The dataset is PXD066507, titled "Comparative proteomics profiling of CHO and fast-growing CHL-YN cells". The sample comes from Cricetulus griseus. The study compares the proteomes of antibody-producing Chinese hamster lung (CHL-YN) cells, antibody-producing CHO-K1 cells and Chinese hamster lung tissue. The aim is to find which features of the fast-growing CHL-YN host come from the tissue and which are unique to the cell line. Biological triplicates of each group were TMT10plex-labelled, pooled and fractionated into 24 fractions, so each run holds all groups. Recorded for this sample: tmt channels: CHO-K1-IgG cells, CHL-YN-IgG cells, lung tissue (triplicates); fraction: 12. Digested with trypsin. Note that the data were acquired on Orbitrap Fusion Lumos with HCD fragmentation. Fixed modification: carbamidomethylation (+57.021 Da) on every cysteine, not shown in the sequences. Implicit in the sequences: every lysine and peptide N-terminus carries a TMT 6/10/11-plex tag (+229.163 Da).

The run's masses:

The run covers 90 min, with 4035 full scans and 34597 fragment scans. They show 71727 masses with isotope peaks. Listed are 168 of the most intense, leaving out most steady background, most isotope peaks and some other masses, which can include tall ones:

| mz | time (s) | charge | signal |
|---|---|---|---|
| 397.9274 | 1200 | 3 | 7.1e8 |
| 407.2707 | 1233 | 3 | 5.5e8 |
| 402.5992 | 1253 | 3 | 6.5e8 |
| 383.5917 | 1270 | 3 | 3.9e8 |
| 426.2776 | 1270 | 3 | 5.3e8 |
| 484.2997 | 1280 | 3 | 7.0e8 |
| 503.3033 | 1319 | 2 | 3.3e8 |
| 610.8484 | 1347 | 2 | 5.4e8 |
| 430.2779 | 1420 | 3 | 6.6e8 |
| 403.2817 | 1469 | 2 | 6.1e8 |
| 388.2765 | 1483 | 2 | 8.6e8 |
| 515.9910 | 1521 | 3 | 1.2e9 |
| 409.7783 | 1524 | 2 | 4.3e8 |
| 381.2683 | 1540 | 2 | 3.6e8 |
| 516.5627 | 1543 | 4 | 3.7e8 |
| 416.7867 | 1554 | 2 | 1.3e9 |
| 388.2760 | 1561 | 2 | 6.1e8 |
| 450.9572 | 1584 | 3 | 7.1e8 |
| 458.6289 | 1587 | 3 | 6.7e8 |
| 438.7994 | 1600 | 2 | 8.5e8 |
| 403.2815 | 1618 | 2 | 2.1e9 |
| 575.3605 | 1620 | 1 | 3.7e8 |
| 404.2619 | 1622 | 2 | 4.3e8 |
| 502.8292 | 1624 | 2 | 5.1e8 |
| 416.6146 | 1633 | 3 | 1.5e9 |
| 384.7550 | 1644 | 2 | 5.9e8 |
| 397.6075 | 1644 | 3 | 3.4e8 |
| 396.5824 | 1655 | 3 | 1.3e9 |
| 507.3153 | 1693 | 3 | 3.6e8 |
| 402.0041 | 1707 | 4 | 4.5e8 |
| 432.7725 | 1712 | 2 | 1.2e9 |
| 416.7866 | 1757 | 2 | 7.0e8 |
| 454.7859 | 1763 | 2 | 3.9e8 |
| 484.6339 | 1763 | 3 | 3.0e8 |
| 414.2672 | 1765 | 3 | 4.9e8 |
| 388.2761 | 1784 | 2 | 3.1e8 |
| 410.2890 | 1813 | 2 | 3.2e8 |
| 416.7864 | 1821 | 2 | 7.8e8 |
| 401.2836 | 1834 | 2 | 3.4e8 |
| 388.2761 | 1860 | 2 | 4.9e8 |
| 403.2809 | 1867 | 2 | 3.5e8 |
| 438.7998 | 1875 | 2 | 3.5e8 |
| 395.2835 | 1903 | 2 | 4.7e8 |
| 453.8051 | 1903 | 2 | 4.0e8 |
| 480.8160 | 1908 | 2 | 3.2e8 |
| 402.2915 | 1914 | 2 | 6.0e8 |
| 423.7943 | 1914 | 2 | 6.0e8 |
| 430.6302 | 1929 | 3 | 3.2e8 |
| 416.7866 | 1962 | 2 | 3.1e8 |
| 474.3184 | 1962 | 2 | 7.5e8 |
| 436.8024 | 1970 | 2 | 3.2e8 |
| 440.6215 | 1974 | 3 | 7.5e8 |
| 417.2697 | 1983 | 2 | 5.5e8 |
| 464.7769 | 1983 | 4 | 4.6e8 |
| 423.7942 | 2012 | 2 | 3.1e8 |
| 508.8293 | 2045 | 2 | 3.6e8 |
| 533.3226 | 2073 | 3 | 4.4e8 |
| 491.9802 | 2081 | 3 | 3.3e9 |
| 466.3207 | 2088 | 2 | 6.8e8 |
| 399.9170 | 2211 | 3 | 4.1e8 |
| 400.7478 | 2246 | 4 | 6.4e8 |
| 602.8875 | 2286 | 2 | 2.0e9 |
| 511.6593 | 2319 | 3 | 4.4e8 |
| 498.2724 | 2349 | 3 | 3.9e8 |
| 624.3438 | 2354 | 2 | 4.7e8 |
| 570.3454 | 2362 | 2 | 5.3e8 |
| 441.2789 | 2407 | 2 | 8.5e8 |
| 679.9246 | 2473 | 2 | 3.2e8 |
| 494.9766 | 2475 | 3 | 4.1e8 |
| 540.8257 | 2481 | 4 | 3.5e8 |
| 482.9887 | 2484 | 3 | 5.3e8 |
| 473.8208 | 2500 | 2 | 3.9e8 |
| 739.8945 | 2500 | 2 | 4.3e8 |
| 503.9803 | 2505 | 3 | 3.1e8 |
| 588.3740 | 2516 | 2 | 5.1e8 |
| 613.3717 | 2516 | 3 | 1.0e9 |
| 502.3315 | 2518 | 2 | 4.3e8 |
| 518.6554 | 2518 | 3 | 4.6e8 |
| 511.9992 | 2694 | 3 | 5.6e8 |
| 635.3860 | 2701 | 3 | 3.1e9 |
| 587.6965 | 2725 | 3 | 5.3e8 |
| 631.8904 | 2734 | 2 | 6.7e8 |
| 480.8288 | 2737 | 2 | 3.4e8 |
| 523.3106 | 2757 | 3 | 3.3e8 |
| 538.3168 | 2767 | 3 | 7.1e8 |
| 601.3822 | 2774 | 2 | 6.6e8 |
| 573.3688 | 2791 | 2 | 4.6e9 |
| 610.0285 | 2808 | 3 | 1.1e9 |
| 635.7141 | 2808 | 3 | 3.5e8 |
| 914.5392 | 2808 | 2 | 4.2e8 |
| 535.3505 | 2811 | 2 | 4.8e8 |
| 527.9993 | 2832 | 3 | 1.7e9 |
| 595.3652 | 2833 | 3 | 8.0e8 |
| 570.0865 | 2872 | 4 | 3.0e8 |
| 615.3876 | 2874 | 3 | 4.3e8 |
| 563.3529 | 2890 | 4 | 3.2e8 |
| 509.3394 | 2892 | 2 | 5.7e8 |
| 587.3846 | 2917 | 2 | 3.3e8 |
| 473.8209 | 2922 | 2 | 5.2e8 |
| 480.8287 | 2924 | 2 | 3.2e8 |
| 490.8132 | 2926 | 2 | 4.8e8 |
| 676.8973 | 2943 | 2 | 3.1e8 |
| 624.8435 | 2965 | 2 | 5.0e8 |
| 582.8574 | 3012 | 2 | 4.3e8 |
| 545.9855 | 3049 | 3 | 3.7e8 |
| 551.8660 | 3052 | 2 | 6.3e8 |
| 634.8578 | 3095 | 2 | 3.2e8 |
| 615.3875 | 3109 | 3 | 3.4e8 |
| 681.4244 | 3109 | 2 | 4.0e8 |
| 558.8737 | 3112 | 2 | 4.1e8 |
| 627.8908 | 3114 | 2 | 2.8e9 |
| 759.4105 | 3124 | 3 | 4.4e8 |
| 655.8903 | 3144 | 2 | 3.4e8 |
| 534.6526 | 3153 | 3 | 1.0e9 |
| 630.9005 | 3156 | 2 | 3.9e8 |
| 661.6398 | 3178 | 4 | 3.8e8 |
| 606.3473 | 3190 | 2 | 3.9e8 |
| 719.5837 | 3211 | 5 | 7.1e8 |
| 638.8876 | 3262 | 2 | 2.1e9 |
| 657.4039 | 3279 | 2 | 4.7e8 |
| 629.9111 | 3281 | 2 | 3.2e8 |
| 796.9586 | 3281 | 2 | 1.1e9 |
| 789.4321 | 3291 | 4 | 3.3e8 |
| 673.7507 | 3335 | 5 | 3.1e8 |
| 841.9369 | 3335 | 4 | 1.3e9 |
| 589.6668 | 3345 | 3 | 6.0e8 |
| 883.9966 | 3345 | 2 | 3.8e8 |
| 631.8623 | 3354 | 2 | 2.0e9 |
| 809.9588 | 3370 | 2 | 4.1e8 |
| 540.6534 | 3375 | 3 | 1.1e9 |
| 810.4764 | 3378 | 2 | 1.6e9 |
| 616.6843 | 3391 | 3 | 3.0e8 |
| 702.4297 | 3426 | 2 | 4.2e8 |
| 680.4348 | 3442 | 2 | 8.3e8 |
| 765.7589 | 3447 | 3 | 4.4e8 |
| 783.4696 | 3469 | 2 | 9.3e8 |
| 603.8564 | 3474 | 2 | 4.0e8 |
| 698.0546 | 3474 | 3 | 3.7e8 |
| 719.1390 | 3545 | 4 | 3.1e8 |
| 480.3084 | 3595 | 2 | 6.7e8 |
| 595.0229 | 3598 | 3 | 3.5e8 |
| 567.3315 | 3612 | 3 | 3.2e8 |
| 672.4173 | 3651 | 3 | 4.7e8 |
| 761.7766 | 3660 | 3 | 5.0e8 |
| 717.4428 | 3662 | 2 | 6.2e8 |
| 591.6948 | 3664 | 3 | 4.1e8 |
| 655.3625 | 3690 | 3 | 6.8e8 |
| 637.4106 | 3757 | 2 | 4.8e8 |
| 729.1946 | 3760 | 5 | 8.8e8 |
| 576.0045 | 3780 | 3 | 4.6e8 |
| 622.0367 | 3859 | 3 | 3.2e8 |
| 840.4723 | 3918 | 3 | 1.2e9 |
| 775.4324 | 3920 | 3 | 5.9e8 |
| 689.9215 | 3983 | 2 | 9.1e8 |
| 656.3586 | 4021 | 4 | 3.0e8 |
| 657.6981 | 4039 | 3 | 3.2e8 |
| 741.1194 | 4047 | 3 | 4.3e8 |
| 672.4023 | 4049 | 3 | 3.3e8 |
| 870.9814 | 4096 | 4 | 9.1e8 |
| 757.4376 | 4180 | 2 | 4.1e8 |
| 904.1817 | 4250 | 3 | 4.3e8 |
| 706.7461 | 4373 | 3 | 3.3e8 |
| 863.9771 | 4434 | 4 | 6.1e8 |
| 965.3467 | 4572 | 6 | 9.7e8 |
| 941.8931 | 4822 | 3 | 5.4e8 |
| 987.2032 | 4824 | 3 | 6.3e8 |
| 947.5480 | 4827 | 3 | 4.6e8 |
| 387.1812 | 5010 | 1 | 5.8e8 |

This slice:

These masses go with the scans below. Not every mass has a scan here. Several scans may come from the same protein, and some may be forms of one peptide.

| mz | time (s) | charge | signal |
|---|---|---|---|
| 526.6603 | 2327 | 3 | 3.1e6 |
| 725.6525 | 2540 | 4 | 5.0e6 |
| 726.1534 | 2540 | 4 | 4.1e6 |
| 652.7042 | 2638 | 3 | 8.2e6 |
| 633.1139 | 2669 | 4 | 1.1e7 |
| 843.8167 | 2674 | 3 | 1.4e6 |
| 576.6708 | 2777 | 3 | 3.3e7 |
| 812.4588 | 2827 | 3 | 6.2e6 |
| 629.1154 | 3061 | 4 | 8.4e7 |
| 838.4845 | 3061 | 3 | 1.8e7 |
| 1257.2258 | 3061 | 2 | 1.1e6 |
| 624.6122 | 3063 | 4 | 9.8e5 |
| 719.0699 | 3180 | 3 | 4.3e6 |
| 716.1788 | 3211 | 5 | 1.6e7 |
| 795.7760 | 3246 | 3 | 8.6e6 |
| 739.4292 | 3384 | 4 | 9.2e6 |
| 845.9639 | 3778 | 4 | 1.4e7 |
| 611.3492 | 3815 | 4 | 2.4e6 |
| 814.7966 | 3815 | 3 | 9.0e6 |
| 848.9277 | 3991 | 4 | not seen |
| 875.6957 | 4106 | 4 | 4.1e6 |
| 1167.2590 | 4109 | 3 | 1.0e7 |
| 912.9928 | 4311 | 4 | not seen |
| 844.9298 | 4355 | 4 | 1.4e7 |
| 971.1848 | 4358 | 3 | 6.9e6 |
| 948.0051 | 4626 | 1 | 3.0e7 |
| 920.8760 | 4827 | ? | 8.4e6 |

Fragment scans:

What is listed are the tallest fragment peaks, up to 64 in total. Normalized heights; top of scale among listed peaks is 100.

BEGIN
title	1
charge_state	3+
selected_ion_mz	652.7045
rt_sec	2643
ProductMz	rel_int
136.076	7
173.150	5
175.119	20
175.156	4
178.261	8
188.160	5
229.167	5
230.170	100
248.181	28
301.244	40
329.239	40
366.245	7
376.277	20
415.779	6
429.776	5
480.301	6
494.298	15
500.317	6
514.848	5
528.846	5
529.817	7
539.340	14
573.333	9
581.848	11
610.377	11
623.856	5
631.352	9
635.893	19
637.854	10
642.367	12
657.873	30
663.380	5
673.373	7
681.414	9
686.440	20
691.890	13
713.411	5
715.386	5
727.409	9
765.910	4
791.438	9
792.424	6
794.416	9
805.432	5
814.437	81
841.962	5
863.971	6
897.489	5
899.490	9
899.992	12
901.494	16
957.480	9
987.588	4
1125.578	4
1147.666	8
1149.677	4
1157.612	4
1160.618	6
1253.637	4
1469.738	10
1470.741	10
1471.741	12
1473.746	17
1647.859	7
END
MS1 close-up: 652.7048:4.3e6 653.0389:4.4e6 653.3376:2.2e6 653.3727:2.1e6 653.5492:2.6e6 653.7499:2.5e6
Putative peptide: VPTDKYYGAQTVR
Reliability: near certain, 99%
Protein: Fumarate hydratase, mitochondrial (Fh, G3H6M5)
Annotated peaks: {"136.076": "immonium Y", "175.119": "y1", "230.170": "whole tag", "301.244": "a1", "329.239": "b1", "500.317": "b5^2", "573.333": "b6-NH3^2", "581.848": "b6^2", "631.352": "y6", "642.367": "b4", "657.873": "y9^2", "663.380": "b7^2", "691.890": "b8^2", "715.386": "y10^2", "727.409": "b9^2", "765.910": "y11^2", "791.438": "b10^2", "794.416": "y7", "805.432": "y12-H2O^2", "814.437": "y12^2", "841.962": "b11^2", "957.480": "y8"}

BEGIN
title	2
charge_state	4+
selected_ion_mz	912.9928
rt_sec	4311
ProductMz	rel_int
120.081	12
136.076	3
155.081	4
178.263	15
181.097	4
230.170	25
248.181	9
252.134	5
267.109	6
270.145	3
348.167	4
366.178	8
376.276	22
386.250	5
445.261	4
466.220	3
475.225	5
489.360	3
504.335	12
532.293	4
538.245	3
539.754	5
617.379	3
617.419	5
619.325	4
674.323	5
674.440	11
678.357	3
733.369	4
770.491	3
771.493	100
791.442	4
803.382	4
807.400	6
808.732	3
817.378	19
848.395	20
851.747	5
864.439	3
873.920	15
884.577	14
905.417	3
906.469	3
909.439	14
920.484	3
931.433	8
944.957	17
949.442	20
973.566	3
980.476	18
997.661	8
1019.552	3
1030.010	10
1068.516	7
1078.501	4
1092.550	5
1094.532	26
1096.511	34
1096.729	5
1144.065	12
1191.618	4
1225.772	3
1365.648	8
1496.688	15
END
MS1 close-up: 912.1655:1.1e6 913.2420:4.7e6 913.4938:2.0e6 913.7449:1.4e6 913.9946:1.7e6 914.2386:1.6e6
Putative peptide: SQSSNDTFPTAMHIAAAVEVHEVLLPGLQK
Reliability: near certain, 99%
Protein: Fumarate hydratase, mitochondrial (Fh, G3H6M5)
Annotated peaks: {"120.081": "immonium F", "155.081": "int. PG", "230.170": "whole tag", "252.134": "int. PTA-H2O", "267.109": "int. HE", "270.145": "int. PTA", "348.167": "int. EVH-H2O", "366.178": "int. EVH", "376.276": "y1", "386.250": "y5^2", "445.261": "b2", "504.335": "y2", "532.293": "b3", "538.245": "int. PTAMH", "617.419": "y3", "619.325": "b4", "674.440": "y4", "733.369": "b5", "771.493": "y5", "808.732": "b21^3", "817.378": "b13^2", "848.395": "b6", "851.747": "b22^3", "873.920": "b14^2", "884.577": "y6", "909.439": "b15^2", "931.433": "b7-H2O", "944.957": "b16^2", "949.442": "b7", "980.476": "b17^2", "997.661": "y7", "1030.010": "b18^2", "1068.516": "a8", "1078.501": "b8-H2O", "1094.532": "b19^2", "1096.511": "b8", "1096.729": "y8", "1144.065": "b20^2", "1225.772": "y9", "1365.648": "b11", "1496.688": "b12"}

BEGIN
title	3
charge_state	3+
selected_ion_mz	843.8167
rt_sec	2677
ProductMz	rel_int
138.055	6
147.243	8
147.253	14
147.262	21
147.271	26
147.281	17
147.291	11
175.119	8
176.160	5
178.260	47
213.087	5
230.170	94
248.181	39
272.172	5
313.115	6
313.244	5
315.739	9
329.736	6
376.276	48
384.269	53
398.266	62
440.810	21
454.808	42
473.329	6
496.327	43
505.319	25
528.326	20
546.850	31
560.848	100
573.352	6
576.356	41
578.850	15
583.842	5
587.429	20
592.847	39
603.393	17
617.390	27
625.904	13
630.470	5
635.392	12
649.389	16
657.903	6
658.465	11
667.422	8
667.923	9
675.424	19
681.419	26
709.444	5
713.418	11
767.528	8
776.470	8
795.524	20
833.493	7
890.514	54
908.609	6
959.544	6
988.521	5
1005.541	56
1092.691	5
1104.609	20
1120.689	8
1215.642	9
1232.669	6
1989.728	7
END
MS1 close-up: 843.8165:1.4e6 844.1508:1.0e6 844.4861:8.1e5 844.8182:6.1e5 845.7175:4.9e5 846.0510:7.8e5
Putative peptide: KAHLM[Oxidation]EIQVN[Deamidated]GGTVAEK
Reliability: near certain, 99%
Protein: Large ribosomal subunit protein uL3 (Rpl3, A0A8C2MUL9)
Annotated peaks: {"230.170": "whole tag", "329.736": "b2^2", "376.276": "y1", "398.266": "b3^2", "454.808": "b4^2", "505.319": "y2", "528.326": "b5^2", "576.356": "y3", "583.842": "b6-H2O^2", "587.429": "b1", "592.847": "b6^2", "630.470": "a2", "649.389": "b7^2", "658.465": "b2", "675.424": "y4", "713.418": "b8^2", "767.528": "a3", "776.470": "y5", "795.524": "b3", "833.493": "y6", "890.514": "y7", "908.609": "b4", "988.521": "y8-NH3", "1005.541": "y8", "1104.609": "y9", "1120.689": "b6-CH4SO", "1215.642": "y10-NH3", "1232.669": "y10"}

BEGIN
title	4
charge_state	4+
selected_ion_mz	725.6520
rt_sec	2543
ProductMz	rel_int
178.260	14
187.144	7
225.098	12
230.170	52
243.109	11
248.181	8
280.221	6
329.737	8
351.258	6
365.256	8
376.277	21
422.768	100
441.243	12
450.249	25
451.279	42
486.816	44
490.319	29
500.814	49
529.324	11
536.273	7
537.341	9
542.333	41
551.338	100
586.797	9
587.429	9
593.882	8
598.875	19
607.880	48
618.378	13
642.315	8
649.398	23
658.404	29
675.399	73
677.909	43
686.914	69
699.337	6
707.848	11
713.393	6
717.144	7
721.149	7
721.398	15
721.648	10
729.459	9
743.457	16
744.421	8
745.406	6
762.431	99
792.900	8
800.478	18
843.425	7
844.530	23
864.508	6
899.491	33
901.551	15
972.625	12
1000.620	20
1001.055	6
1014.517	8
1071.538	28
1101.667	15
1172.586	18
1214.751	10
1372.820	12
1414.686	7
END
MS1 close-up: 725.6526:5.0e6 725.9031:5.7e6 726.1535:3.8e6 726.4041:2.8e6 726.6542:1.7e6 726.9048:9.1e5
Putative peptide: KAADGVTLTGINQTGDHSGQNK
Reliability: near certain, 99%
Protein: Protein kinase C and casein kinase substrate in neurons 2 (Pacsin2, A0A8C2MPA4)
Annotated peaks: {"225.098": "int. HS", "230.170": "whole tag", "243.109": "int. NQ", "329.737": "b2^2", "365.256": "b3^2", "376.277": "y1", "422.768": "b4^2", "441.243": "y6-H2O^2", "450.249": "y6^2", "451.279": "b5^2", "490.319": "y2", "500.814": "b6^2", "536.273": "y8^2", "542.333": "b7-H2O^2", "551.338": "b7^2", "586.797": "y9^2", "587.429": "b1", "598.875": "b8-H2O^2", "607.880": "b8^2", "618.378": "y3", "642.315": "y10-NH3^2", "649.398": "b9-H2O^2", "658.404": "b9^2", "675.399": "y4", "677.909": "b10-H2O^2", "686.914": "b10^2", "699.337": "y11-NH3^2", "707.848": "y11^2", "713.393": "b17^3", "721.149": "prec-H2O^4", "721.398": "prec-NH3^4", "721.648": "prec-NH3^4 M+1", "743.457": "b11^2", "744.421": "y5-H2O", "745.406": "y5-NH3", "762.431": "y5", "792.900": "y13^2", "800.478": "b12^2", "843.425": "y14^2", "844.530": "b4", "864.508": "b13^2", "899.491": "y6", "901.551": "b5", "972.625": "a6", "1000.620": "b6", "1001.055": "b16^2", "1014.517": "y7", "1071.538": "y8", "1101.667": "b7", "1172.586": "y9", "1214.751": "b8", "1372.820": "b10", "1414.686": "y11"}

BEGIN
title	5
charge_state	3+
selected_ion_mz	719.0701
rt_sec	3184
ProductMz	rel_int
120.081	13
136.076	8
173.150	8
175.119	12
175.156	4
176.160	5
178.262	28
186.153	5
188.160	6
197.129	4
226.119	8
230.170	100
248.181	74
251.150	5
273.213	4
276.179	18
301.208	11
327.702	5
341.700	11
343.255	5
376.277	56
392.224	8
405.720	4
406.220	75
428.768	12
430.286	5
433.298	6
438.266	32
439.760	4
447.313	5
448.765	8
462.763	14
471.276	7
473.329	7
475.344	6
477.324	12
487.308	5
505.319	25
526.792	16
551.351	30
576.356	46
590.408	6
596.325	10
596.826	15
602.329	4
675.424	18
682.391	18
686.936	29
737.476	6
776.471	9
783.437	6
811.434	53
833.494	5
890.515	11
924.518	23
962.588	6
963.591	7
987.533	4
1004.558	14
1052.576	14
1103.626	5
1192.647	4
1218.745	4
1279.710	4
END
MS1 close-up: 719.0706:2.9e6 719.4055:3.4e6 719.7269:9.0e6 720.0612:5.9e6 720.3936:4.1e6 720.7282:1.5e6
Against scan 3, this peptide measures about 374.24 Da lighter. Recurring here: scan 3's y1, y2, y3, y4, y5, y6 and y7.
Putative peptide: AHLMEIQVNGGTVAEK
Reliability: near certain, 99%
Protein: Large ribosomal subunit protein uL3 (Rpl3, A0A8C2MUL9)
Annotated peaks: {"230.170": "whole tag", "251.150": "int. HL", "273.213": "a1", "276.179": "b3^2", "301.208": "b1", "341.700": "b4^2", "376.277": "y1", "406.220": "b5^2", "438.266": "b2", "462.763": "b6^2", "487.308": "y2-H2O", "505.319": "y2", "526.792": "b7^2", "551.351": "b3", "576.356": "y3", "675.424": "y4", "682.391": "b4", "776.471": "y5", "783.437": "a5", "811.434": "b5", "833.494": "y6", "890.515": "y7", "924.518": "b6", "987.533": "y8-NH3", "1004.558": "y8", "1052.576": "b7", "1103.626": "y9"}

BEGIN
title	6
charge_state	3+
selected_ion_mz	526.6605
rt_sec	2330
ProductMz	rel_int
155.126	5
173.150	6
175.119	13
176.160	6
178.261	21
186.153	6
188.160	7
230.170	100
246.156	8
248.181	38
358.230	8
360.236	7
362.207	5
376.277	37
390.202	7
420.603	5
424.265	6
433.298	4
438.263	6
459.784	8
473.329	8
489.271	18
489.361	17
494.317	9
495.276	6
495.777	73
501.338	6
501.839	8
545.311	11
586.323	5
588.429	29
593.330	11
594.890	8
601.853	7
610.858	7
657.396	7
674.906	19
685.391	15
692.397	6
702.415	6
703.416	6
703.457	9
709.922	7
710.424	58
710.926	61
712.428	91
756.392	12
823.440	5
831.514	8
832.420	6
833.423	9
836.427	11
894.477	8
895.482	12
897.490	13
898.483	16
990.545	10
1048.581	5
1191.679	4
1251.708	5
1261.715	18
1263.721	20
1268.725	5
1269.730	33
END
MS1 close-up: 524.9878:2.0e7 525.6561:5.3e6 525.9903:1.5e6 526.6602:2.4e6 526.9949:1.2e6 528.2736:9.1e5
Putative peptide: CKQDVLK
Reliability: near certain, 99%
Protein: Protein kinase C and casein kinase substrate in neurons 2 (Pacsin2, A0A8C2MPA4)
Annotated peaks: {"230.170": "whole tag", "362.207": "a1", "376.277": "y1", "390.202": "b1", "438.263": "b3^2", "489.361": "y2", "495.777": "b4^2", "545.311": "b5^2", "588.429": "y3", "594.890": "y6^2", "601.853": "b6^2", "703.457": "y4", "831.514": "y5", "990.545": "b4"}

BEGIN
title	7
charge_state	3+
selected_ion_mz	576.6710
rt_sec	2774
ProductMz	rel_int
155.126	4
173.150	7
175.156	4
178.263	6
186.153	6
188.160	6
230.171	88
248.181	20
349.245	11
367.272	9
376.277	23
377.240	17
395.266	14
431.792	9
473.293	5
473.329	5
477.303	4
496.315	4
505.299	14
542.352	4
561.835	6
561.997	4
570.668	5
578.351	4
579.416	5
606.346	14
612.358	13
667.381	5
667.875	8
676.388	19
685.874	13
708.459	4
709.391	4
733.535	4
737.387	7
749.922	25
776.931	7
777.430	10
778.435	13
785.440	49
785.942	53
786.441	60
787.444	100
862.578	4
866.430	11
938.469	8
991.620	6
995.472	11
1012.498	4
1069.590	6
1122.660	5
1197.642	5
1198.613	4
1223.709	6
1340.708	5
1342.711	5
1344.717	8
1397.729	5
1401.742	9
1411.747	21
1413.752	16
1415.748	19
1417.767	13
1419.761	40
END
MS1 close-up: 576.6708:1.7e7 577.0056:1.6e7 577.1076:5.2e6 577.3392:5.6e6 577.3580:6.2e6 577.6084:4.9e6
Putative peptide: FQTMEEKK
Reliability: near certain, 99%
Protein: Large ribosomal subunit protein uL3 (Rpl3, A0A8C2MUL9)
Annotated peaks: {"230.171": "whole tag", "349.245": "a1", "367.272": "y2^2", "376.277": "y1", "377.240": "b1", "431.792": "y3^2", "477.303": "a2", "496.315": "y4^2", "505.299": "b2", "561.835": "y5^2", "570.668": "prec-H2O^3", "578.351": "a3", "606.346": "b3", "612.358": "y6^2", "667.381": "y7-H2O^2", "676.388": "y7^2", "709.391": "a4", "733.535": "y2", "737.387": "b4", "862.578": "y3", "866.430": "b5", "991.620": "y4", "995.472": "b6", "1122.660": "y5", "1223.709": "y6"}

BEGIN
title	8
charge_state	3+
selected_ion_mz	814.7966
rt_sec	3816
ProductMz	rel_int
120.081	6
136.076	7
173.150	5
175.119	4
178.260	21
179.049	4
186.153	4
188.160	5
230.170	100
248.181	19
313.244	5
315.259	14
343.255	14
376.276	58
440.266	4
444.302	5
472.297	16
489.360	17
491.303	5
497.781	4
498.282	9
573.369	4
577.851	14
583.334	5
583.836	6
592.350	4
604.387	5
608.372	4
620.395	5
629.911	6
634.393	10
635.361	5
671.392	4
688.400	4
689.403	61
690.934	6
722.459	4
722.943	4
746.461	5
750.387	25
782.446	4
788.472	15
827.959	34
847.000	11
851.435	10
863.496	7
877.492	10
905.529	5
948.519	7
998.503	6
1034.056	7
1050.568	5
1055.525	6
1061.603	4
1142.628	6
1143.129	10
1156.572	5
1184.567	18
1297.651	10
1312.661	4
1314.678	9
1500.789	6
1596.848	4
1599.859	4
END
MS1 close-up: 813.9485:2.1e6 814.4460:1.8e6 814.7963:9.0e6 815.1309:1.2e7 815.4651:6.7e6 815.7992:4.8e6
Putative peptide: IEYDTFGELKVPTDK
Reliability: near certain, 99%
Protein: Fumarate hydratase, mitochondrial (Fh, G3H6M5)
Annotated peaks: {"120.081": "immonium F", "136.076": "immonium Y", "230.170": "whole tag", "315.259": "a1", "343.255": "b1", "376.276": "y1", "444.302": "a2", "472.297": "b2", "491.303": "y2", "573.369": "y6^2", "592.350": "y3", "629.911": "y7^2", "635.361": "b3", "671.392": "y4-H2O", "689.403": "y4", "722.943": "y9^2", "750.387": "b4", "788.472": "y5", "827.959": "b10^2", "847.000": "y11^2", "851.435": "b5", "877.492": "b11^2", "998.503": "b6", "1034.056": "b14^2", "1050.568": "y14^2", "1055.525": "b7", "1156.572": "a8", "1184.567": "b8", "1297.651": "b9"}

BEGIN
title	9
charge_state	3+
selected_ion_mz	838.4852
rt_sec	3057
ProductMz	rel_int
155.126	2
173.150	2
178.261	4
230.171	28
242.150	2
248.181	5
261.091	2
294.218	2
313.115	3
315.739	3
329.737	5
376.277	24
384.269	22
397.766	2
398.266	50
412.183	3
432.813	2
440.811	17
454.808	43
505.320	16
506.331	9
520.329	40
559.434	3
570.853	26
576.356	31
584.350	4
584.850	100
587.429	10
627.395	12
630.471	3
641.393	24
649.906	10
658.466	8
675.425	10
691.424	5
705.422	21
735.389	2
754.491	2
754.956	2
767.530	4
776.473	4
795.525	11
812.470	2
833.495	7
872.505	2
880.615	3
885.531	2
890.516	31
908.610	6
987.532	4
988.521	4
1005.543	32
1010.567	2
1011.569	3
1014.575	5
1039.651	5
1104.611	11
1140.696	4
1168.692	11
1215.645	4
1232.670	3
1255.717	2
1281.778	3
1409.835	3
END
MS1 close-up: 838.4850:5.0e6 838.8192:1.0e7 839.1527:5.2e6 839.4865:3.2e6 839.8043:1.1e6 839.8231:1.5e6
Compared with scan 3, this peptide measures about 15.99 Da lighter. Shared peaks include scan 3's y3, y4, y5, y6, y7, y8, y9 and y10. Shifted by that mass, divided by the ion's charge: that scan's b5^2 to 520.329, b6^2 to 584.850, b7^2 to 641.393, b8^2 to 705.422.
Putative peptide: KAHLMEIQVN[Deamidated]GGTVAEK
Reliability: near certain, 99%
Protein: Large ribosomal subunit protein uL3 (Rpl3, A0A8C2MUL9)
Annotated peaks: {"230.171": "whole tag", "242.150": "int. IQ", "261.091": "int. ME", "294.218": "b1^2", "329.737": "b2^2", "376.277": "y1", "398.266": "b3^2", "454.808": "b4^2", "505.320": "y2", "520.329": "b5^2", "559.434": "a1", "576.356": "y3", "584.850": "b6^2", "587.429": "b1", "630.471": "a2", "641.393": "b7^2", "658.466": "b2", "675.425": "y4", "705.422": "b8^2", "754.956": "b9^2", "767.530": "a3", "776.473": "y5", "795.525": "b3", "812.470": "b10^2", "833.495": "y6", "872.505": "y7-H2O", "880.615": "a4", "890.516": "y7", "908.610": "b4", "987.532": "y8-H2O", "988.521": "y8-NH3", "1005.543": "y8", "1039.651": "b5", "1104.611": "y9", "1140.696": "a6", "1168.692": "b6", "1215.645": "y10-NH3", "1232.670": "y10", "1281.778": "b7", "1409.835": "b8"}

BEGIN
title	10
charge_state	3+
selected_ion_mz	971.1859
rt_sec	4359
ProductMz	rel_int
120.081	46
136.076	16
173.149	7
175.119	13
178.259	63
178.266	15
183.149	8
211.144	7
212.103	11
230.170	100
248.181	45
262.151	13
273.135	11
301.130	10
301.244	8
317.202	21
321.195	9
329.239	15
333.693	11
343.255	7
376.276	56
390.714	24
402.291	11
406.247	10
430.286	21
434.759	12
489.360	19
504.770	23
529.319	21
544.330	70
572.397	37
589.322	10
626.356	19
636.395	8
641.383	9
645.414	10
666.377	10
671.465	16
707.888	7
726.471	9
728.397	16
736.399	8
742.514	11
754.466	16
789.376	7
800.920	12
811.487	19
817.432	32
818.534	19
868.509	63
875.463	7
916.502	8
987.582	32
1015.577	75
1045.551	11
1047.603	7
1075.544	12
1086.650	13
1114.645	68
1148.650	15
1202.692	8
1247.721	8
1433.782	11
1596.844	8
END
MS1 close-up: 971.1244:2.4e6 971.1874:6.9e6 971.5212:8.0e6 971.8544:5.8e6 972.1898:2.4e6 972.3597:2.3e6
Putative peptide: SINPLGGFVHYGEVTNDFVM[Oxidation]LK
Reliability: near certain, 99%
Protein: Large ribosomal subunit protein uL3 (Rpl3, A0A8C2MUL9)
Annotated peaks: {"120.081": "immonium F", "136.076": "immonium Y", "183.149": "int. PL-CO", "211.144": "int. PL", "212.103": "int. NP", "230.170": "whole tag", "273.135": "int. HY-CO", "301.130": "int. HY", "317.202": "b1", "376.276": "y1", "402.291": "a2", "430.286": "b2", "489.360": "y2", "544.330": "b3", "572.397": "y3-CH4SO", "626.356": "b10^2", "636.395": "y3", "641.383": "b4", "671.465": "y4-CH4SO", "707.888": "b11^2", "726.471": "a5", "736.399": "b12^2", "754.466": "b5", "800.920": "b13^2", "811.487": "b6", "818.534": "y5-CH4SO", "868.509": "b7", "987.582": "a8", "1015.577": "b8", "1047.603": "y7-CH4SO", "1086.650": "a9", "1114.645": "b9", "1148.650": "y8-CH4SO", "1247.721": "y9-CH4SO", "1433.782": "y11-CH4SO", "1596.844": "y12-CH4SO"}

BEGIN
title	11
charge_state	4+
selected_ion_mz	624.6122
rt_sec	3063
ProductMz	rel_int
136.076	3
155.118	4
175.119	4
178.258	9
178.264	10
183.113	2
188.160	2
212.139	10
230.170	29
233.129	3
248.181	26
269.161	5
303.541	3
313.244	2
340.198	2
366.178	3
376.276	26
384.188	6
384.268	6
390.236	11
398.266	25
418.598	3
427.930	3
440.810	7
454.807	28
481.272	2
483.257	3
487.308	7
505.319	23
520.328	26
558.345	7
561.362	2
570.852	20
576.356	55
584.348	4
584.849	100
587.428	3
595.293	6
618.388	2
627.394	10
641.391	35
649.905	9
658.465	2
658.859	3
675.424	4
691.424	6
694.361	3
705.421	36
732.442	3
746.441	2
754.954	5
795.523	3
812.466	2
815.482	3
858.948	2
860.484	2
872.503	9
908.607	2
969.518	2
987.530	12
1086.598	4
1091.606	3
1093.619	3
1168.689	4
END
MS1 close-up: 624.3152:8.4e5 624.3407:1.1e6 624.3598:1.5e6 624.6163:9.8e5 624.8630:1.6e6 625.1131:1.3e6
Compared with scan 9, the neutral mass is about 18.01 Da lighter. Recurring here: that scan's b6^2, b7^2, b8^2, b9^2, y1, y2, y3 and y4. Shifted by that mass: that scan's y8 to 987.530, y9 to 1086.598.
Putative peptide: KAHLMEIQVN[Ammonia-loss]GGTVAEK
Reliability: likely, 75%
Lower-ranked matches: something unlisted (long shot, 25%)
Protein: Large ribosomal subunit protein uL3 (Rpl3, A0A8C2MUL9), if the peptide is right
Annotated peaks: {"230.170": "whole tag", "303.541": "b4^3", "376.276": "y1", "390.236": "b6^3", "398.266": "b3^2", "427.930": "b7^3", "454.807": "b4^2", "487.308": "y2-H2O", "505.319": "y2", "520.328": "b5^2", "558.345": "y3-H2O", "576.356": "y3", "584.849": "b6^2", "587.428": "b1", "641.391": "b7^2", "658.465": "b2", "675.424": "y4", "705.421": "b8^2", "746.441": "b9-NH3^2", "754.954": "b9^2", "795.523": "b3", "815.482": "y6-H2O", "860.484": "b12^2", "872.503": "y7-H2O", "908.607": "b4", "969.518": "y8-H2O", "987.530": "y8", "1086.598": "y9", "1168.689": "b6"}

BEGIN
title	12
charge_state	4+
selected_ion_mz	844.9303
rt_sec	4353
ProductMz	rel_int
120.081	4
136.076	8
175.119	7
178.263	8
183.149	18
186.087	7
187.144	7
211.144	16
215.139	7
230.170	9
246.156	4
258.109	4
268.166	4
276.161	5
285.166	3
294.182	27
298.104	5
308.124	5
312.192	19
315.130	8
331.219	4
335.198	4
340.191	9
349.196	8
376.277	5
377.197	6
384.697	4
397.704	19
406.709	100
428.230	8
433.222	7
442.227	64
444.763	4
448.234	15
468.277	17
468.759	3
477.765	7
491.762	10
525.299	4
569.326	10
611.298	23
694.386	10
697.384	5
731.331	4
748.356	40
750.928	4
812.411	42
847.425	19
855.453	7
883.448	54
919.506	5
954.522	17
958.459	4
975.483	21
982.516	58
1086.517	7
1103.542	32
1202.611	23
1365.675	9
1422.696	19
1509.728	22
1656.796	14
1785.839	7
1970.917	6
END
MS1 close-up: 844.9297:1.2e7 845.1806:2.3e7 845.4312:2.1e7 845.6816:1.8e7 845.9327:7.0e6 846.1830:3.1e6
Putative peptide: THTQDAVPLTLGQEFSGYVQQVHYAMAR
Reliability: near certain, 99%
Protein: Fumarate hydratase, mitochondrial (Fh, G3H6M5)
Annotated peaks: {"120.081": "immonium F", "136.076": "immonium Y", "175.119": "y1", "183.149": "int. PL-CO", "186.087": "int. GQ", "187.144": "int. LT-CO", "211.144": "int. PL", "215.139": "int. LT", "230.170": "whole tag", "246.156": "y2", "258.109": "int. QE", "268.166": "int. AVP", "276.161": "b3-H2O^2", "285.166": "b3^2", "294.182": "int. PLT-H2O", "308.124": "int. SGY", "312.192": "int. PLT", "315.130": "int. QDA", "331.219": "b1", "340.191": "b4-H2O^2", "349.196": "b4^2", "377.197": "y3", "397.704": "b5-H2O^2", "406.709": "b5^2", "433.222": "b6-H2O^2", "442.227": "b6^2", "448.234": "y4", "468.277": "b2", "491.762": "b7^2", "569.326": "b3", "611.298": "y5", "697.384": "b4", "731.331": "y6-NH3", "748.356": "y6", "812.411": "b5", "847.425": "y7", "855.453": "a6", "883.448": "b6", "954.522": "a7", "958.459": "y8-NH3", "975.483": "y8", "982.516": "b7", "1086.517": "y9-NH3", "1103.542": "y9", "1202.611": "y10", "1365.675": "y11", "1422.696": "y12", "1509.728": "y13", "1656.796": "y14", "1785.839": "y15", "1970.917": "y17"}

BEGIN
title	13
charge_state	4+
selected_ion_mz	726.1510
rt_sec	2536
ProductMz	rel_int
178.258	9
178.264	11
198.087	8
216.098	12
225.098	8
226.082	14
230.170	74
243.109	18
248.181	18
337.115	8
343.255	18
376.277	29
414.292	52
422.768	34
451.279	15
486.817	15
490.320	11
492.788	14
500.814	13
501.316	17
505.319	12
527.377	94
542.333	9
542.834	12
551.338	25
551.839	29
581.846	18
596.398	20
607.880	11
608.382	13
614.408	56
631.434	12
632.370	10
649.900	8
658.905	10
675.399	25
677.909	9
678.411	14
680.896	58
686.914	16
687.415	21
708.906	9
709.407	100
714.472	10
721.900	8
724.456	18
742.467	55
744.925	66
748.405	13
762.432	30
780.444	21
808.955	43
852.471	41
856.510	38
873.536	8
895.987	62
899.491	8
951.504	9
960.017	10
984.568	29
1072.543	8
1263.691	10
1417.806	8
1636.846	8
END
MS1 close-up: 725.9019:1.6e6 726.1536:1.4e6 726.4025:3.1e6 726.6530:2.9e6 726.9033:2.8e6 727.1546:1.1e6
Putative peptide: KAADGVTLTGINQTGDHSGQNK with an M+2 precursor
Reliability: toss-up, 45%
Lower-ranked matches: KAADGVTLTGIN[Deamidated]QTGDHSGQNK with an M+1 precursor (toss-up, 45%); KAADGVTLTGINQ[Deamidated]TGDHSGQNK with an M+1 precursor (long shot, 10%)
A deamidated peptide is hard to tell from a heavier isotope of the unmodified one.
Protein: Protein kinase C and casein kinase substrate in neurons 2 (Pacsin2, A0A8C2MPA4)
Annotated peaks for the leading candidate: {"230.170": "whole tag", "376.277": "y1", "422.768": "b4^2", "451.279": "b5^2", "490.320": "y2", "500.814": "b6^2", "501.316": "b6^2 M+1", "542.333": "b7-H2O^2", "542.834": "b7-H2O^2 M+1", "551.338": "b7^2", "551.839": "b7^2 M+1", "607.880": "b8^2", "608.382": "b8^2 M+1", "675.399": "y4", "677.909": "b10-H2O^2", "678.411": "b10-H2O^2 M+1", "686.914": "b10^2", "687.415": "b10^2 M+1", "762.432": "y5", "899.491": "y6"}

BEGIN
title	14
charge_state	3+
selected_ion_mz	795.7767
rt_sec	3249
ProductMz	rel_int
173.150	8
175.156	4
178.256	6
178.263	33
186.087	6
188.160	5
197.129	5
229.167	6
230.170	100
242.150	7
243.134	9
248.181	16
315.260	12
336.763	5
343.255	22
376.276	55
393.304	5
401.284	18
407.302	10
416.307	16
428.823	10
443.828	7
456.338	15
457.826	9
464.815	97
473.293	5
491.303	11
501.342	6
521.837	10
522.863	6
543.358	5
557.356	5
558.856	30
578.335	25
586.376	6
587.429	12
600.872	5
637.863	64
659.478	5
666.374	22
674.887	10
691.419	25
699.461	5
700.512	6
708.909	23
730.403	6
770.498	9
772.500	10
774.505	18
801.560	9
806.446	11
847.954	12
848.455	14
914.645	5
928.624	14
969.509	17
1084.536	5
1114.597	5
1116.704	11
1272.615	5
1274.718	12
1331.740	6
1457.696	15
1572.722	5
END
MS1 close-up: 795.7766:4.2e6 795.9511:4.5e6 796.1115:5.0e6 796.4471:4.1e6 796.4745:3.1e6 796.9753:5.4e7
Putative peptide: LIKN[Deamidated]NASTDYDLSDK
Reliability: near certain, 99%
Protein: Large ribosomal subunit protein uL3 (Rpl3, A0A8C2MUL9)
Annotated peaks: {"186.087": "int. NA", "230.170": "whole tag", "315.260": "a1", "343.255": "b1", "376.276": "y1", "407.302": "b3^2", "456.338": "b2", "464.815": "b4^2", "473.293": "y2-H2O", "491.303": "y2", "521.837": "b5^2", "557.356": "b6^2", "578.335": "y3", "586.376": "int. IKN[Deamidated]", "600.872": "b7^2", "691.419": "y4", "708.909": "b9^2", "806.446": "y5", "847.954": "b11^2", "848.455": "b11^2 M+1", "928.624": "b4", "969.509": "y6", "1084.536": "y7", "1272.615": "y9", "1457.696": "y11", "1572.722": "y12"}

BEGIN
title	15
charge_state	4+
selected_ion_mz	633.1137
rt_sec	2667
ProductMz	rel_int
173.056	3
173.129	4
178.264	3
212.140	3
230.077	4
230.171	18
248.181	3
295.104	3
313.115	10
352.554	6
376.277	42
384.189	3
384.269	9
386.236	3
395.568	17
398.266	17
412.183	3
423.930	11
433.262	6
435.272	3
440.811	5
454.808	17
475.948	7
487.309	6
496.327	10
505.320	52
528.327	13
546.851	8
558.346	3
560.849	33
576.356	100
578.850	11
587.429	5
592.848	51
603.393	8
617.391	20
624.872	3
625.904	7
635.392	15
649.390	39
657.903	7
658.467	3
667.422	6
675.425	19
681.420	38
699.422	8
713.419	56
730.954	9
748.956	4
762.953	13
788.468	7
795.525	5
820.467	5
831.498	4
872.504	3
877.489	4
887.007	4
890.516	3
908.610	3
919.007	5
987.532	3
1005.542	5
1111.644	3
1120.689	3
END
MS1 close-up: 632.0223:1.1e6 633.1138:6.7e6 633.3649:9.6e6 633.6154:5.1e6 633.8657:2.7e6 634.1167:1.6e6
Same neutral mass as scan 3, in a different charge state and at about the same time. The peaks in common include that scan's b7^2, b8^2, y1, y2, y3, y4, y7 and y8.
Putative peptide: KAHLM[Oxidation]EIQVN[Deamidated]GGTVAEK
Reliability: near certain, 99%
Protein: Large ribosomal subunit protein uL3 (Rpl3, A0A8C2MUL9)
Annotated peaks: {"173.056": "int. N[Deamidated]G", "230.077": "int. N[Deamidated]GG", "230.171": "whole tag", "352.554": "b5^3", "376.277": "y1", "395.568": "b6^3", "398.266": "b3^2", "433.262": "b7^3", "454.808": "b4^2", "475.948": "b8^3", "487.309": "y2-H2O", "505.320": "y2", "528.327": "b5^2", "558.346": "y3-H2O", "576.356": "y3", "587.429": "b1", "592.848": "b6^2", "649.390": "b7^2", "658.467": "b2", "675.425": "y4", "713.419": "b8^2", "762.953": "b9^2", "795.525": "b3", "820.467": "b10^2", "872.504": "y7-H2O", "877.489": "b12^2", "890.516": "y7", "908.610": "b4", "919.007": "b13-H2O^2", "987.532": "y8-H2O", "1005.542": "y8", "1120.689": "b6-CH4SO"}

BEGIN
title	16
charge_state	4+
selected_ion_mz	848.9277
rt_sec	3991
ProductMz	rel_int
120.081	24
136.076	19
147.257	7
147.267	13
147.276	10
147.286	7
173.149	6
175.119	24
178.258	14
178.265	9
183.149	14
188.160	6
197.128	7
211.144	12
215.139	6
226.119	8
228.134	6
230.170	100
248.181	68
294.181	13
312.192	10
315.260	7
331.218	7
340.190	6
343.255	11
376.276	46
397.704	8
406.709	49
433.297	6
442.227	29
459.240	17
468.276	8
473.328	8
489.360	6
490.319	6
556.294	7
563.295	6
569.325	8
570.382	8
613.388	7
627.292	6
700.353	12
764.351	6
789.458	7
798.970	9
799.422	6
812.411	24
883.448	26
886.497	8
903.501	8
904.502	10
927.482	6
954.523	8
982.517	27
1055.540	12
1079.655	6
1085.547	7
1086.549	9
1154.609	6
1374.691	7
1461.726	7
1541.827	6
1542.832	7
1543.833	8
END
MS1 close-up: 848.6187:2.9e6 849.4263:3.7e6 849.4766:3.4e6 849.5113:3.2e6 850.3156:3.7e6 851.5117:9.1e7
Against scan 12, the neutral mass is about 15.99 Da heavier. Shared peaks include scan 12's b2, b3, b5, b5^2, b6, b6^2, b7 and y1. Shifted by that mass: scan 12's y5 to 627.292, y6 to 764.351.
Putative peptide: THTQDAVPLTLGQEFSGYVQQVHYAM[Oxidation]AR
Reliability: very likely, 90%
Protein: Fumarate hydratase, mitochondrial (Fh, G3H6M5)
Annotated peaks: {"120.081": "immonium F", "136.076": "immonium Y", "175.119": "y1", "230.170": "whole tag", "294.181": "int. PLT-H2O", "312.192": "int. PLT", "331.218": "b1", "340.190": "b4-H2O^2", "397.704": "b5-H2O^2", "406.709": "b5^2", "442.227": "b6^2", "468.276": "b2", "563.295": "y5-CH4SO", "569.325": "b3", "627.292": "y5", "700.353": "y6-CH4SO", "764.351": "y6", "799.422": "y7-CH4SO", "812.411": "b5", "883.448": "b6", "927.482": "y8-CH4SO", "954.523": "a7", "982.517": "b7", "1055.540": "y9-CH4SO", "1154.609": "y10-CH4SO", "1374.691": "b23-H2O^2", "1461.726": "y13-CH4SO"}

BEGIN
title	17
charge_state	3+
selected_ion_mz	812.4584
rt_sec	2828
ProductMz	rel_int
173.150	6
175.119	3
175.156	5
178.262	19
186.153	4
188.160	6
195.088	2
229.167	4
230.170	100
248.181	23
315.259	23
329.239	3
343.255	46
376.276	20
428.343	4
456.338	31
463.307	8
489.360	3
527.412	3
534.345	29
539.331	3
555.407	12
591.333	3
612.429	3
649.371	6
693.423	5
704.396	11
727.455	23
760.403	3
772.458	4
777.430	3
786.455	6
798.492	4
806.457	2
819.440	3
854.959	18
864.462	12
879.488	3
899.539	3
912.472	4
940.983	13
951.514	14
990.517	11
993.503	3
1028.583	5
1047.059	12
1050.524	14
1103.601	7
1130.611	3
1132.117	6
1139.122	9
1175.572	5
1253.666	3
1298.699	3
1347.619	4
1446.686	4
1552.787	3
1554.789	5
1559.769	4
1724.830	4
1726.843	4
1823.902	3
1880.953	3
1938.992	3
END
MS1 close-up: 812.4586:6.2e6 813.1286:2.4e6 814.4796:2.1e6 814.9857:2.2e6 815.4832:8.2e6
Putative peptide: IIVGDATEKGESQDASK
Reliability: near certain, 99%
Protein: Splicing factor 45 (Rbm17, G3GR69)
Annotated peaks: {"230.170": "whole tag", "315.259": "a1", "343.255": "b1", "376.276": "y1", "428.343": "a2", "456.338": "b2", "463.307": "y2", "527.412": "a3", "534.345": "y3", "555.407": "b3", "612.429": "b4", "649.371": "y4", "693.423": "b9^2", "704.396": "y9^2", "727.455": "b5", "760.403": "y5-NH3", "777.430": "y5", "786.455": "b11^2", "798.492": "b6", "806.457": "prec-H2O^3", "819.440": "y11^2", "854.959": "y12^2", "864.462": "y6", "899.539": "b7", "912.472": "y13^2", "940.983": "y14^2", "951.514": "b14^2", "990.517": "y15^2", "993.503": "y7", "1028.583": "b8", "1047.059": "y16^2", "1050.524": "y8", "1880.953": "y14"}

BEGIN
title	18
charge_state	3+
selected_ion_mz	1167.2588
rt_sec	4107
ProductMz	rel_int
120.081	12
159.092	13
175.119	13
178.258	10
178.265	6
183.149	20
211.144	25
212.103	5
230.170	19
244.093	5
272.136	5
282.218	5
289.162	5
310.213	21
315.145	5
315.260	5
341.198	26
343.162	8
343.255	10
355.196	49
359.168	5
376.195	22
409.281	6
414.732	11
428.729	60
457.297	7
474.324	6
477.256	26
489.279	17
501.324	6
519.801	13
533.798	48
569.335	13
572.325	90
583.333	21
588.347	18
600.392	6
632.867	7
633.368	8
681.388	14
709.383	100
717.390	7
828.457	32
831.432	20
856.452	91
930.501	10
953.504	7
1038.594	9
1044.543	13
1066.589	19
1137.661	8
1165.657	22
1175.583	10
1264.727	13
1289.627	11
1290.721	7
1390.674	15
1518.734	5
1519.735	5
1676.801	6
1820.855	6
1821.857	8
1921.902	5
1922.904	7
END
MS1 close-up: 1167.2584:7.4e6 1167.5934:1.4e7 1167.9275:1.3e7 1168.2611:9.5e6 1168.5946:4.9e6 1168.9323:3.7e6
Putative peptide: LNDHFPLVVWQTGSGTQTNMNVNEVISNR
Reliability: near certain, 99%
Protein: Fumarate hydratase, mitochondrial (Fh, G3H6M5)
Annotated peaks: {"120.081": "immonium F", "159.092": "immonium W", "175.119": "y1", "183.149": "int. PL-CO", "211.144": "int. PL", "230.170": "whole tag", "244.093": "int. NE", "272.136": "y2-NH3", "289.162": "y2", "310.213": "int. PLV", "315.145": "int. WQ", "315.260": "a1", "343.162": "int. VNE", "343.255": "b1", "355.196": "b4^2", "359.168": "y3-NH3", "376.195": "y3", "409.281": "int. PLVV", "428.729": "b5^2", "457.297": "b2", "477.256": "b6^2", "489.279": "y4", "533.798": "b7^2", "572.325": "b3", "583.333": "b8^2", "588.347": "y5", "632.867": "b9^2", "633.368": "b9^2 M+1", "681.388": "a4", "709.383": "b4", "717.390": "y6", "828.457": "a5", "831.432": "y7", "856.452": "b5", "930.501": "y8", "953.504": "b6", "1038.594": "a7", "1044.543": "y9", "1066.589": "b7", "1137.661": "a8", "1165.657": "b8", "1175.583": "y10", "1264.727": "b9", "1289.627": "y11", "1390.674": "y12", "1518.734": "y13", "1519.735": "y13 M+1", "1676.801": "y15", "1820.855": "y17", "1821.857": "y17 M+1", "1921.902": "y18", "1922.904": "y18 M+1"}

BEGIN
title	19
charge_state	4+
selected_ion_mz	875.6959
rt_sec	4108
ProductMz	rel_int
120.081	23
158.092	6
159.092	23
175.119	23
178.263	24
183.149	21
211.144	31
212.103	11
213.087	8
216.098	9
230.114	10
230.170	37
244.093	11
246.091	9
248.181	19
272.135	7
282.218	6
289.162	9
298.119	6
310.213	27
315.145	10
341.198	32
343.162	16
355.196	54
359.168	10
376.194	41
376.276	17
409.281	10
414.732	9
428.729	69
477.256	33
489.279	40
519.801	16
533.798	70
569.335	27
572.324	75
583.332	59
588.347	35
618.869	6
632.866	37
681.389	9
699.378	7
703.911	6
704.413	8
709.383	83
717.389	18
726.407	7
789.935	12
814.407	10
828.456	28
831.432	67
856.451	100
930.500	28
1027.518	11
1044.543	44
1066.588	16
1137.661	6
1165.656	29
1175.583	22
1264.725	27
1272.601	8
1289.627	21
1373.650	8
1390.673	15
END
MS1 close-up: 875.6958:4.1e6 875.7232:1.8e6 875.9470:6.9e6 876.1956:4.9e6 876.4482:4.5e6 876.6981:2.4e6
Same neutral mass as scan 18, at another charge and at about the same time. Recurring here: scan 18's y5, y6, y7, y8, y9, y10, y11 and y12.
Putative peptide: LNDHFPLVVWQTGSGTQTNMNVNEVISNR
Reliability: near certain, 99%
Protein: Fumarate hydratase, mitochondrial (Fh, G3H6M5)
Annotated peaks: {"120.081": "immonium F", "158.092": "y1-NH3", "159.092": "immonium W", "175.119": "y1", "183.149": "int. PL-CO", "211.144": "int. PL", "212.103": "int. QT-H2O", "216.098": "int. TN", "230.114": "int. QT", "230.170": "whole tag", "244.093": "int. NE", "246.091": "int. NM", "272.135": "y2-NH3", "289.162": "y2", "310.213": "int. PLV", "315.145": "int. WQ", "343.162": "int. VNE", "355.196": "b4^2", "359.168": "y3-NH3", "376.194": "y3", "409.281": "int. PLVV", "428.729": "b5^2", "477.256": "b6^2", "489.279": "y4", "533.798": "b7^2", "572.324": "b3", "583.332": "b8^2", "588.347": "y5", "632.866": "b9^2", "681.389": "a4", "699.378": "y6-H2O", "709.383": "b4", "717.389": "y6", "789.935": "b11^2", "814.407": "y7-NH3", "828.456": "a5", "831.432": "y7", "856.451": "b5", "930.500": "y8", "1027.518": "y9-NH3", "1044.543": "y9", "1066.588": "b7", "1137.661": "a8", "1165.656": "b8", "1175.583": "y10", "1264.725": "b9", "1272.601": "y11-NH3", "1289.627": "y11", "1373.650": "y12-NH3", "1390.673": "y12"}

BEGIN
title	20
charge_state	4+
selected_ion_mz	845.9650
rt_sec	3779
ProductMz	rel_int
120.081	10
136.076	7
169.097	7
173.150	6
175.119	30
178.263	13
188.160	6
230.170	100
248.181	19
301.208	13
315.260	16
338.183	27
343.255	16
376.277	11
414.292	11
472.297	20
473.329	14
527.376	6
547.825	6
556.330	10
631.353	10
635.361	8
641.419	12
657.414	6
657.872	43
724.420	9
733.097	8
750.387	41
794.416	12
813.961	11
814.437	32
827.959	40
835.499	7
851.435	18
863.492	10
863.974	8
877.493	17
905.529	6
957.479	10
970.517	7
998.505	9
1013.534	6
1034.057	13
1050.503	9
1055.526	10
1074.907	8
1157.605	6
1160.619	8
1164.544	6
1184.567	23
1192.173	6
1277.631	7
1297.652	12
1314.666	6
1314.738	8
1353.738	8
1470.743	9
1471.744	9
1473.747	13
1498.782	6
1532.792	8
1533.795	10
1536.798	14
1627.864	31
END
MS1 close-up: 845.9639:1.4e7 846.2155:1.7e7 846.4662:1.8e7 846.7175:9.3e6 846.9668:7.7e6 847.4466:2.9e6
Relative to scan 8, this peptide measures about 938.46 Da heavier. Shared peaks include scan 8's b5, b6, b7, b8, b9, b10^2, b11^2 and b14^2. Moved by the same mass, divided by the ion's charge: scan 8's y1 to 1314.738 (y9 here), y4 to 1627.864 (y12 here), y9^2 to 1192.173 (y17^2 here).
Putative peptide: IEYDTFGELKVPTDKYYGAQTVR
Reliability: near certain, 99%
Protein: Fumarate hydratase, mitochondrial (Fh, G3H6M5)
Annotated peaks: {"120.081": "immonium F", "136.076": "immonium Y", "175.119": "y1", "230.170": "whole tag", "315.260": "a1", "343.255": "b1", "472.297": "b2", "631.353": "y6", "635.361": "b3", "657.414": "int. GELK", "657.872": "y9^2", "733.097": "y15^3", "750.387": "b4", "794.416": "y7", "814.437": "y12^2", "827.959": "b10^2", "851.435": "b5", "863.974": "y13^2", "877.493": "b11^2", "957.479": "y8", "970.517": "y21^3", "998.505": "b6", "1013.534": "y22^3", "1034.057": "b14^2", "1055.526": "b7", "1184.567": "b8", "1192.173": "y17^2", "1297.652": "b9", "1314.738": "y9", "1627.864": "y12"}

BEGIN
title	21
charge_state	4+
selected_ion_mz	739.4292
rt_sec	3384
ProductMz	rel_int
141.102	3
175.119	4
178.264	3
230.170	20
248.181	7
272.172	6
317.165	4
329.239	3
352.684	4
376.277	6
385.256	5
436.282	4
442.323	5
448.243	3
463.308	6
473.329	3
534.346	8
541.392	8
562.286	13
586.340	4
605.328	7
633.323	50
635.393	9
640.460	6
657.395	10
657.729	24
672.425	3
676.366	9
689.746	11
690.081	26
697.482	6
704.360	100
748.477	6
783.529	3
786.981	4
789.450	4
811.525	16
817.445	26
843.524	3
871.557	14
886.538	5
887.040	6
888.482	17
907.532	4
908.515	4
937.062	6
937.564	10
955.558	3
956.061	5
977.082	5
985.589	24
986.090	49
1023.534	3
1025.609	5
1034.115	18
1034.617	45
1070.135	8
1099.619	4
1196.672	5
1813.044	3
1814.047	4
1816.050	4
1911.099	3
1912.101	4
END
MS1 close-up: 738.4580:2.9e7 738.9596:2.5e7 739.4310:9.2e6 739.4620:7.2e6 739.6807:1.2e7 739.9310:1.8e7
Putative peptide: SMGGAAIAPPTSLVEKDKELPR
Reliability: near certain, 99%
Protein: Splicing factor 45 (Rbm17, G3GR69)
Annotated peaks: {"175.119": "y1", "230.170": "whole tag", "272.172": "y2", "385.256": "y3", "436.282": "y5^2", "448.243": "b2", "562.286": "b4", "605.328": "a5", "633.323": "b5", "657.395": "y13^3", "672.425": "y7^2", "676.366": "a6", "689.746": "y14^3", "690.081": "y14^3 M+1", "704.360": "b6", "789.450": "a7", "817.445": "b7", "871.557": "y5", "886.538": "y11^2", "887.040": "y11^2 M+1", "888.482": "b8", "937.062": "y12^2", "937.564": "y12^2 M+1", "977.082": "y13-NH3^2", "985.589": "y13^2", "986.090": "y13^2 M+1", "1025.609": "y14-NH3^2", "1034.115": "y14^2"}

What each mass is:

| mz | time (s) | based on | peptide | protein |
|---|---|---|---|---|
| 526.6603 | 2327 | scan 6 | CKQDVLK | Pacsin2 |
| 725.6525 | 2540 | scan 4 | KAADGVTLTGINQTGDHSGQNK | Pacsin2 |
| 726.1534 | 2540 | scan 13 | KAADGVTLTGINQTGDHSGQNK with an M+2 precursor (uncertain) | Pacsin2 |
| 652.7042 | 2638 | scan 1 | VPTDKYYGAQTVR | Fumarate hydratase, mitochondrial (G3H6M5) |
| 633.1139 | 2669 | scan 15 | KAHLM[Oxidation]EIQVN[Deamidated]GGTVAEK | Rpl3 |
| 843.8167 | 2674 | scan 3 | KAHLM[Oxidation]EIQVN[Deamidated]GGTVAEK | Rpl3 |
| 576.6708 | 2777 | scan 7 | FQTMEEKK | Rpl3 |
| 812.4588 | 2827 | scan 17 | IIVGDATEKGESQDASK | Rbm17 |
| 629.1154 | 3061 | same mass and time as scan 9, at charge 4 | KAHLMEIQVN[Deamidated]GGTVAEK | Rpl3 |
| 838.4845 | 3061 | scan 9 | KAHLMEIQVN[Deamidated]GGTVAEK | Rpl3 |
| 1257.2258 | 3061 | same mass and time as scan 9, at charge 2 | KAHLMEIQVN[Deamidated]GGTVAEK | Rpl3 |
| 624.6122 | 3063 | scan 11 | KAHLMEIQVN[Ammonia-loss]GGTVAEK (uncertain) | Rpl3, if the peptide is right |
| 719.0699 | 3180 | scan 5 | AHLMEIQVNGGTVAEK | Rpl3 |
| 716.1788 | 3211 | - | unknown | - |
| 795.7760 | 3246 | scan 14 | LIKN[Deamidated]NASTDYDLSDK | Rpl3 |
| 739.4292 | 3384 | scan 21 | SMGGAAIAPPTSLVEKDKELPR | Rbm17 |
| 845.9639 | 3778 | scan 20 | IEYDTFGELKVPTDKYYGAQTVR | Fumarate hydratase, mitochondrial (G3H6M5) |
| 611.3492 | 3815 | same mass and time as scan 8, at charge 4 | IEYDTFGELKVPTDK | Fumarate hydratase, mitochondrial (G3H6M5) |
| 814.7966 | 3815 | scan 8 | IEYDTFGELKVPTDK | Fumarate hydratase, mitochondrial (G3H6M5) |
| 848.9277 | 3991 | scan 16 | THTQDAVPLTLGQEFSGYVQQVHYAM[Oxidation]AR | Fumarate hydratase, mitochondrial (G3H6M5) |
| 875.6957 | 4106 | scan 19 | LNDHFPLVVWQTGSGTQTNMNVNEVISNR | Fumarate hydratase, mitochondrial (G3H6M5) |
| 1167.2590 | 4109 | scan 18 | LNDHFPLVVWQTGSGTQTNMNVNEVISNR | Fumarate hydratase, mitochondrial (G3H6M5) |
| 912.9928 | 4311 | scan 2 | SQSSNDTFPTAMHIAAAVEVHEVLLPGLQK | Fumarate hydratase, mitochondrial (G3H6M5) |
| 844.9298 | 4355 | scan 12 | THTQDAVPLTLGQEFSGYVQQVHYAMAR | Fumarate hydratase, mitochondrial (G3H6M5) |
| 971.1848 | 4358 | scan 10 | SINPLGGFVHYGEVTNDFVM[Oxidation]LK | Rpl3 |
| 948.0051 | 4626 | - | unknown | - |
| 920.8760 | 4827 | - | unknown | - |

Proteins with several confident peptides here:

- Scans 1, 2, 8, 12, 16, 18, 19 and 20: 6 peptides of Fumarate hydratase, mitochondrial (Fh, G3H6M5). These scans cover residues 49-71, 129-157, 181-210 and 231-258 of its 507 residues.
- Scans 3, 5, 7, 9, 10, 14 and 15: 5 peptides of Large ribosomal subunit protein uL3 (Rpl3, A0A8C2MUL9). These scans cover residues 178-194, 299-335 and 380-387 of its 404 residues. Scan 11 may belong here too.
- Scans 4, 6 and 13: 2 peptides of Protein kinase C and casein kinase substrate in neurons 2 (Pacsin2, A0A8C2MPA4). These scans cover residues 197-203 and 319-340 of its 485 residues.
- Scans 17 and 21: 2 peptides of Splicing factor 45 (Rbm17, G3GR69). These scans cover residues 169-190 and 277-293 of its 405 residues.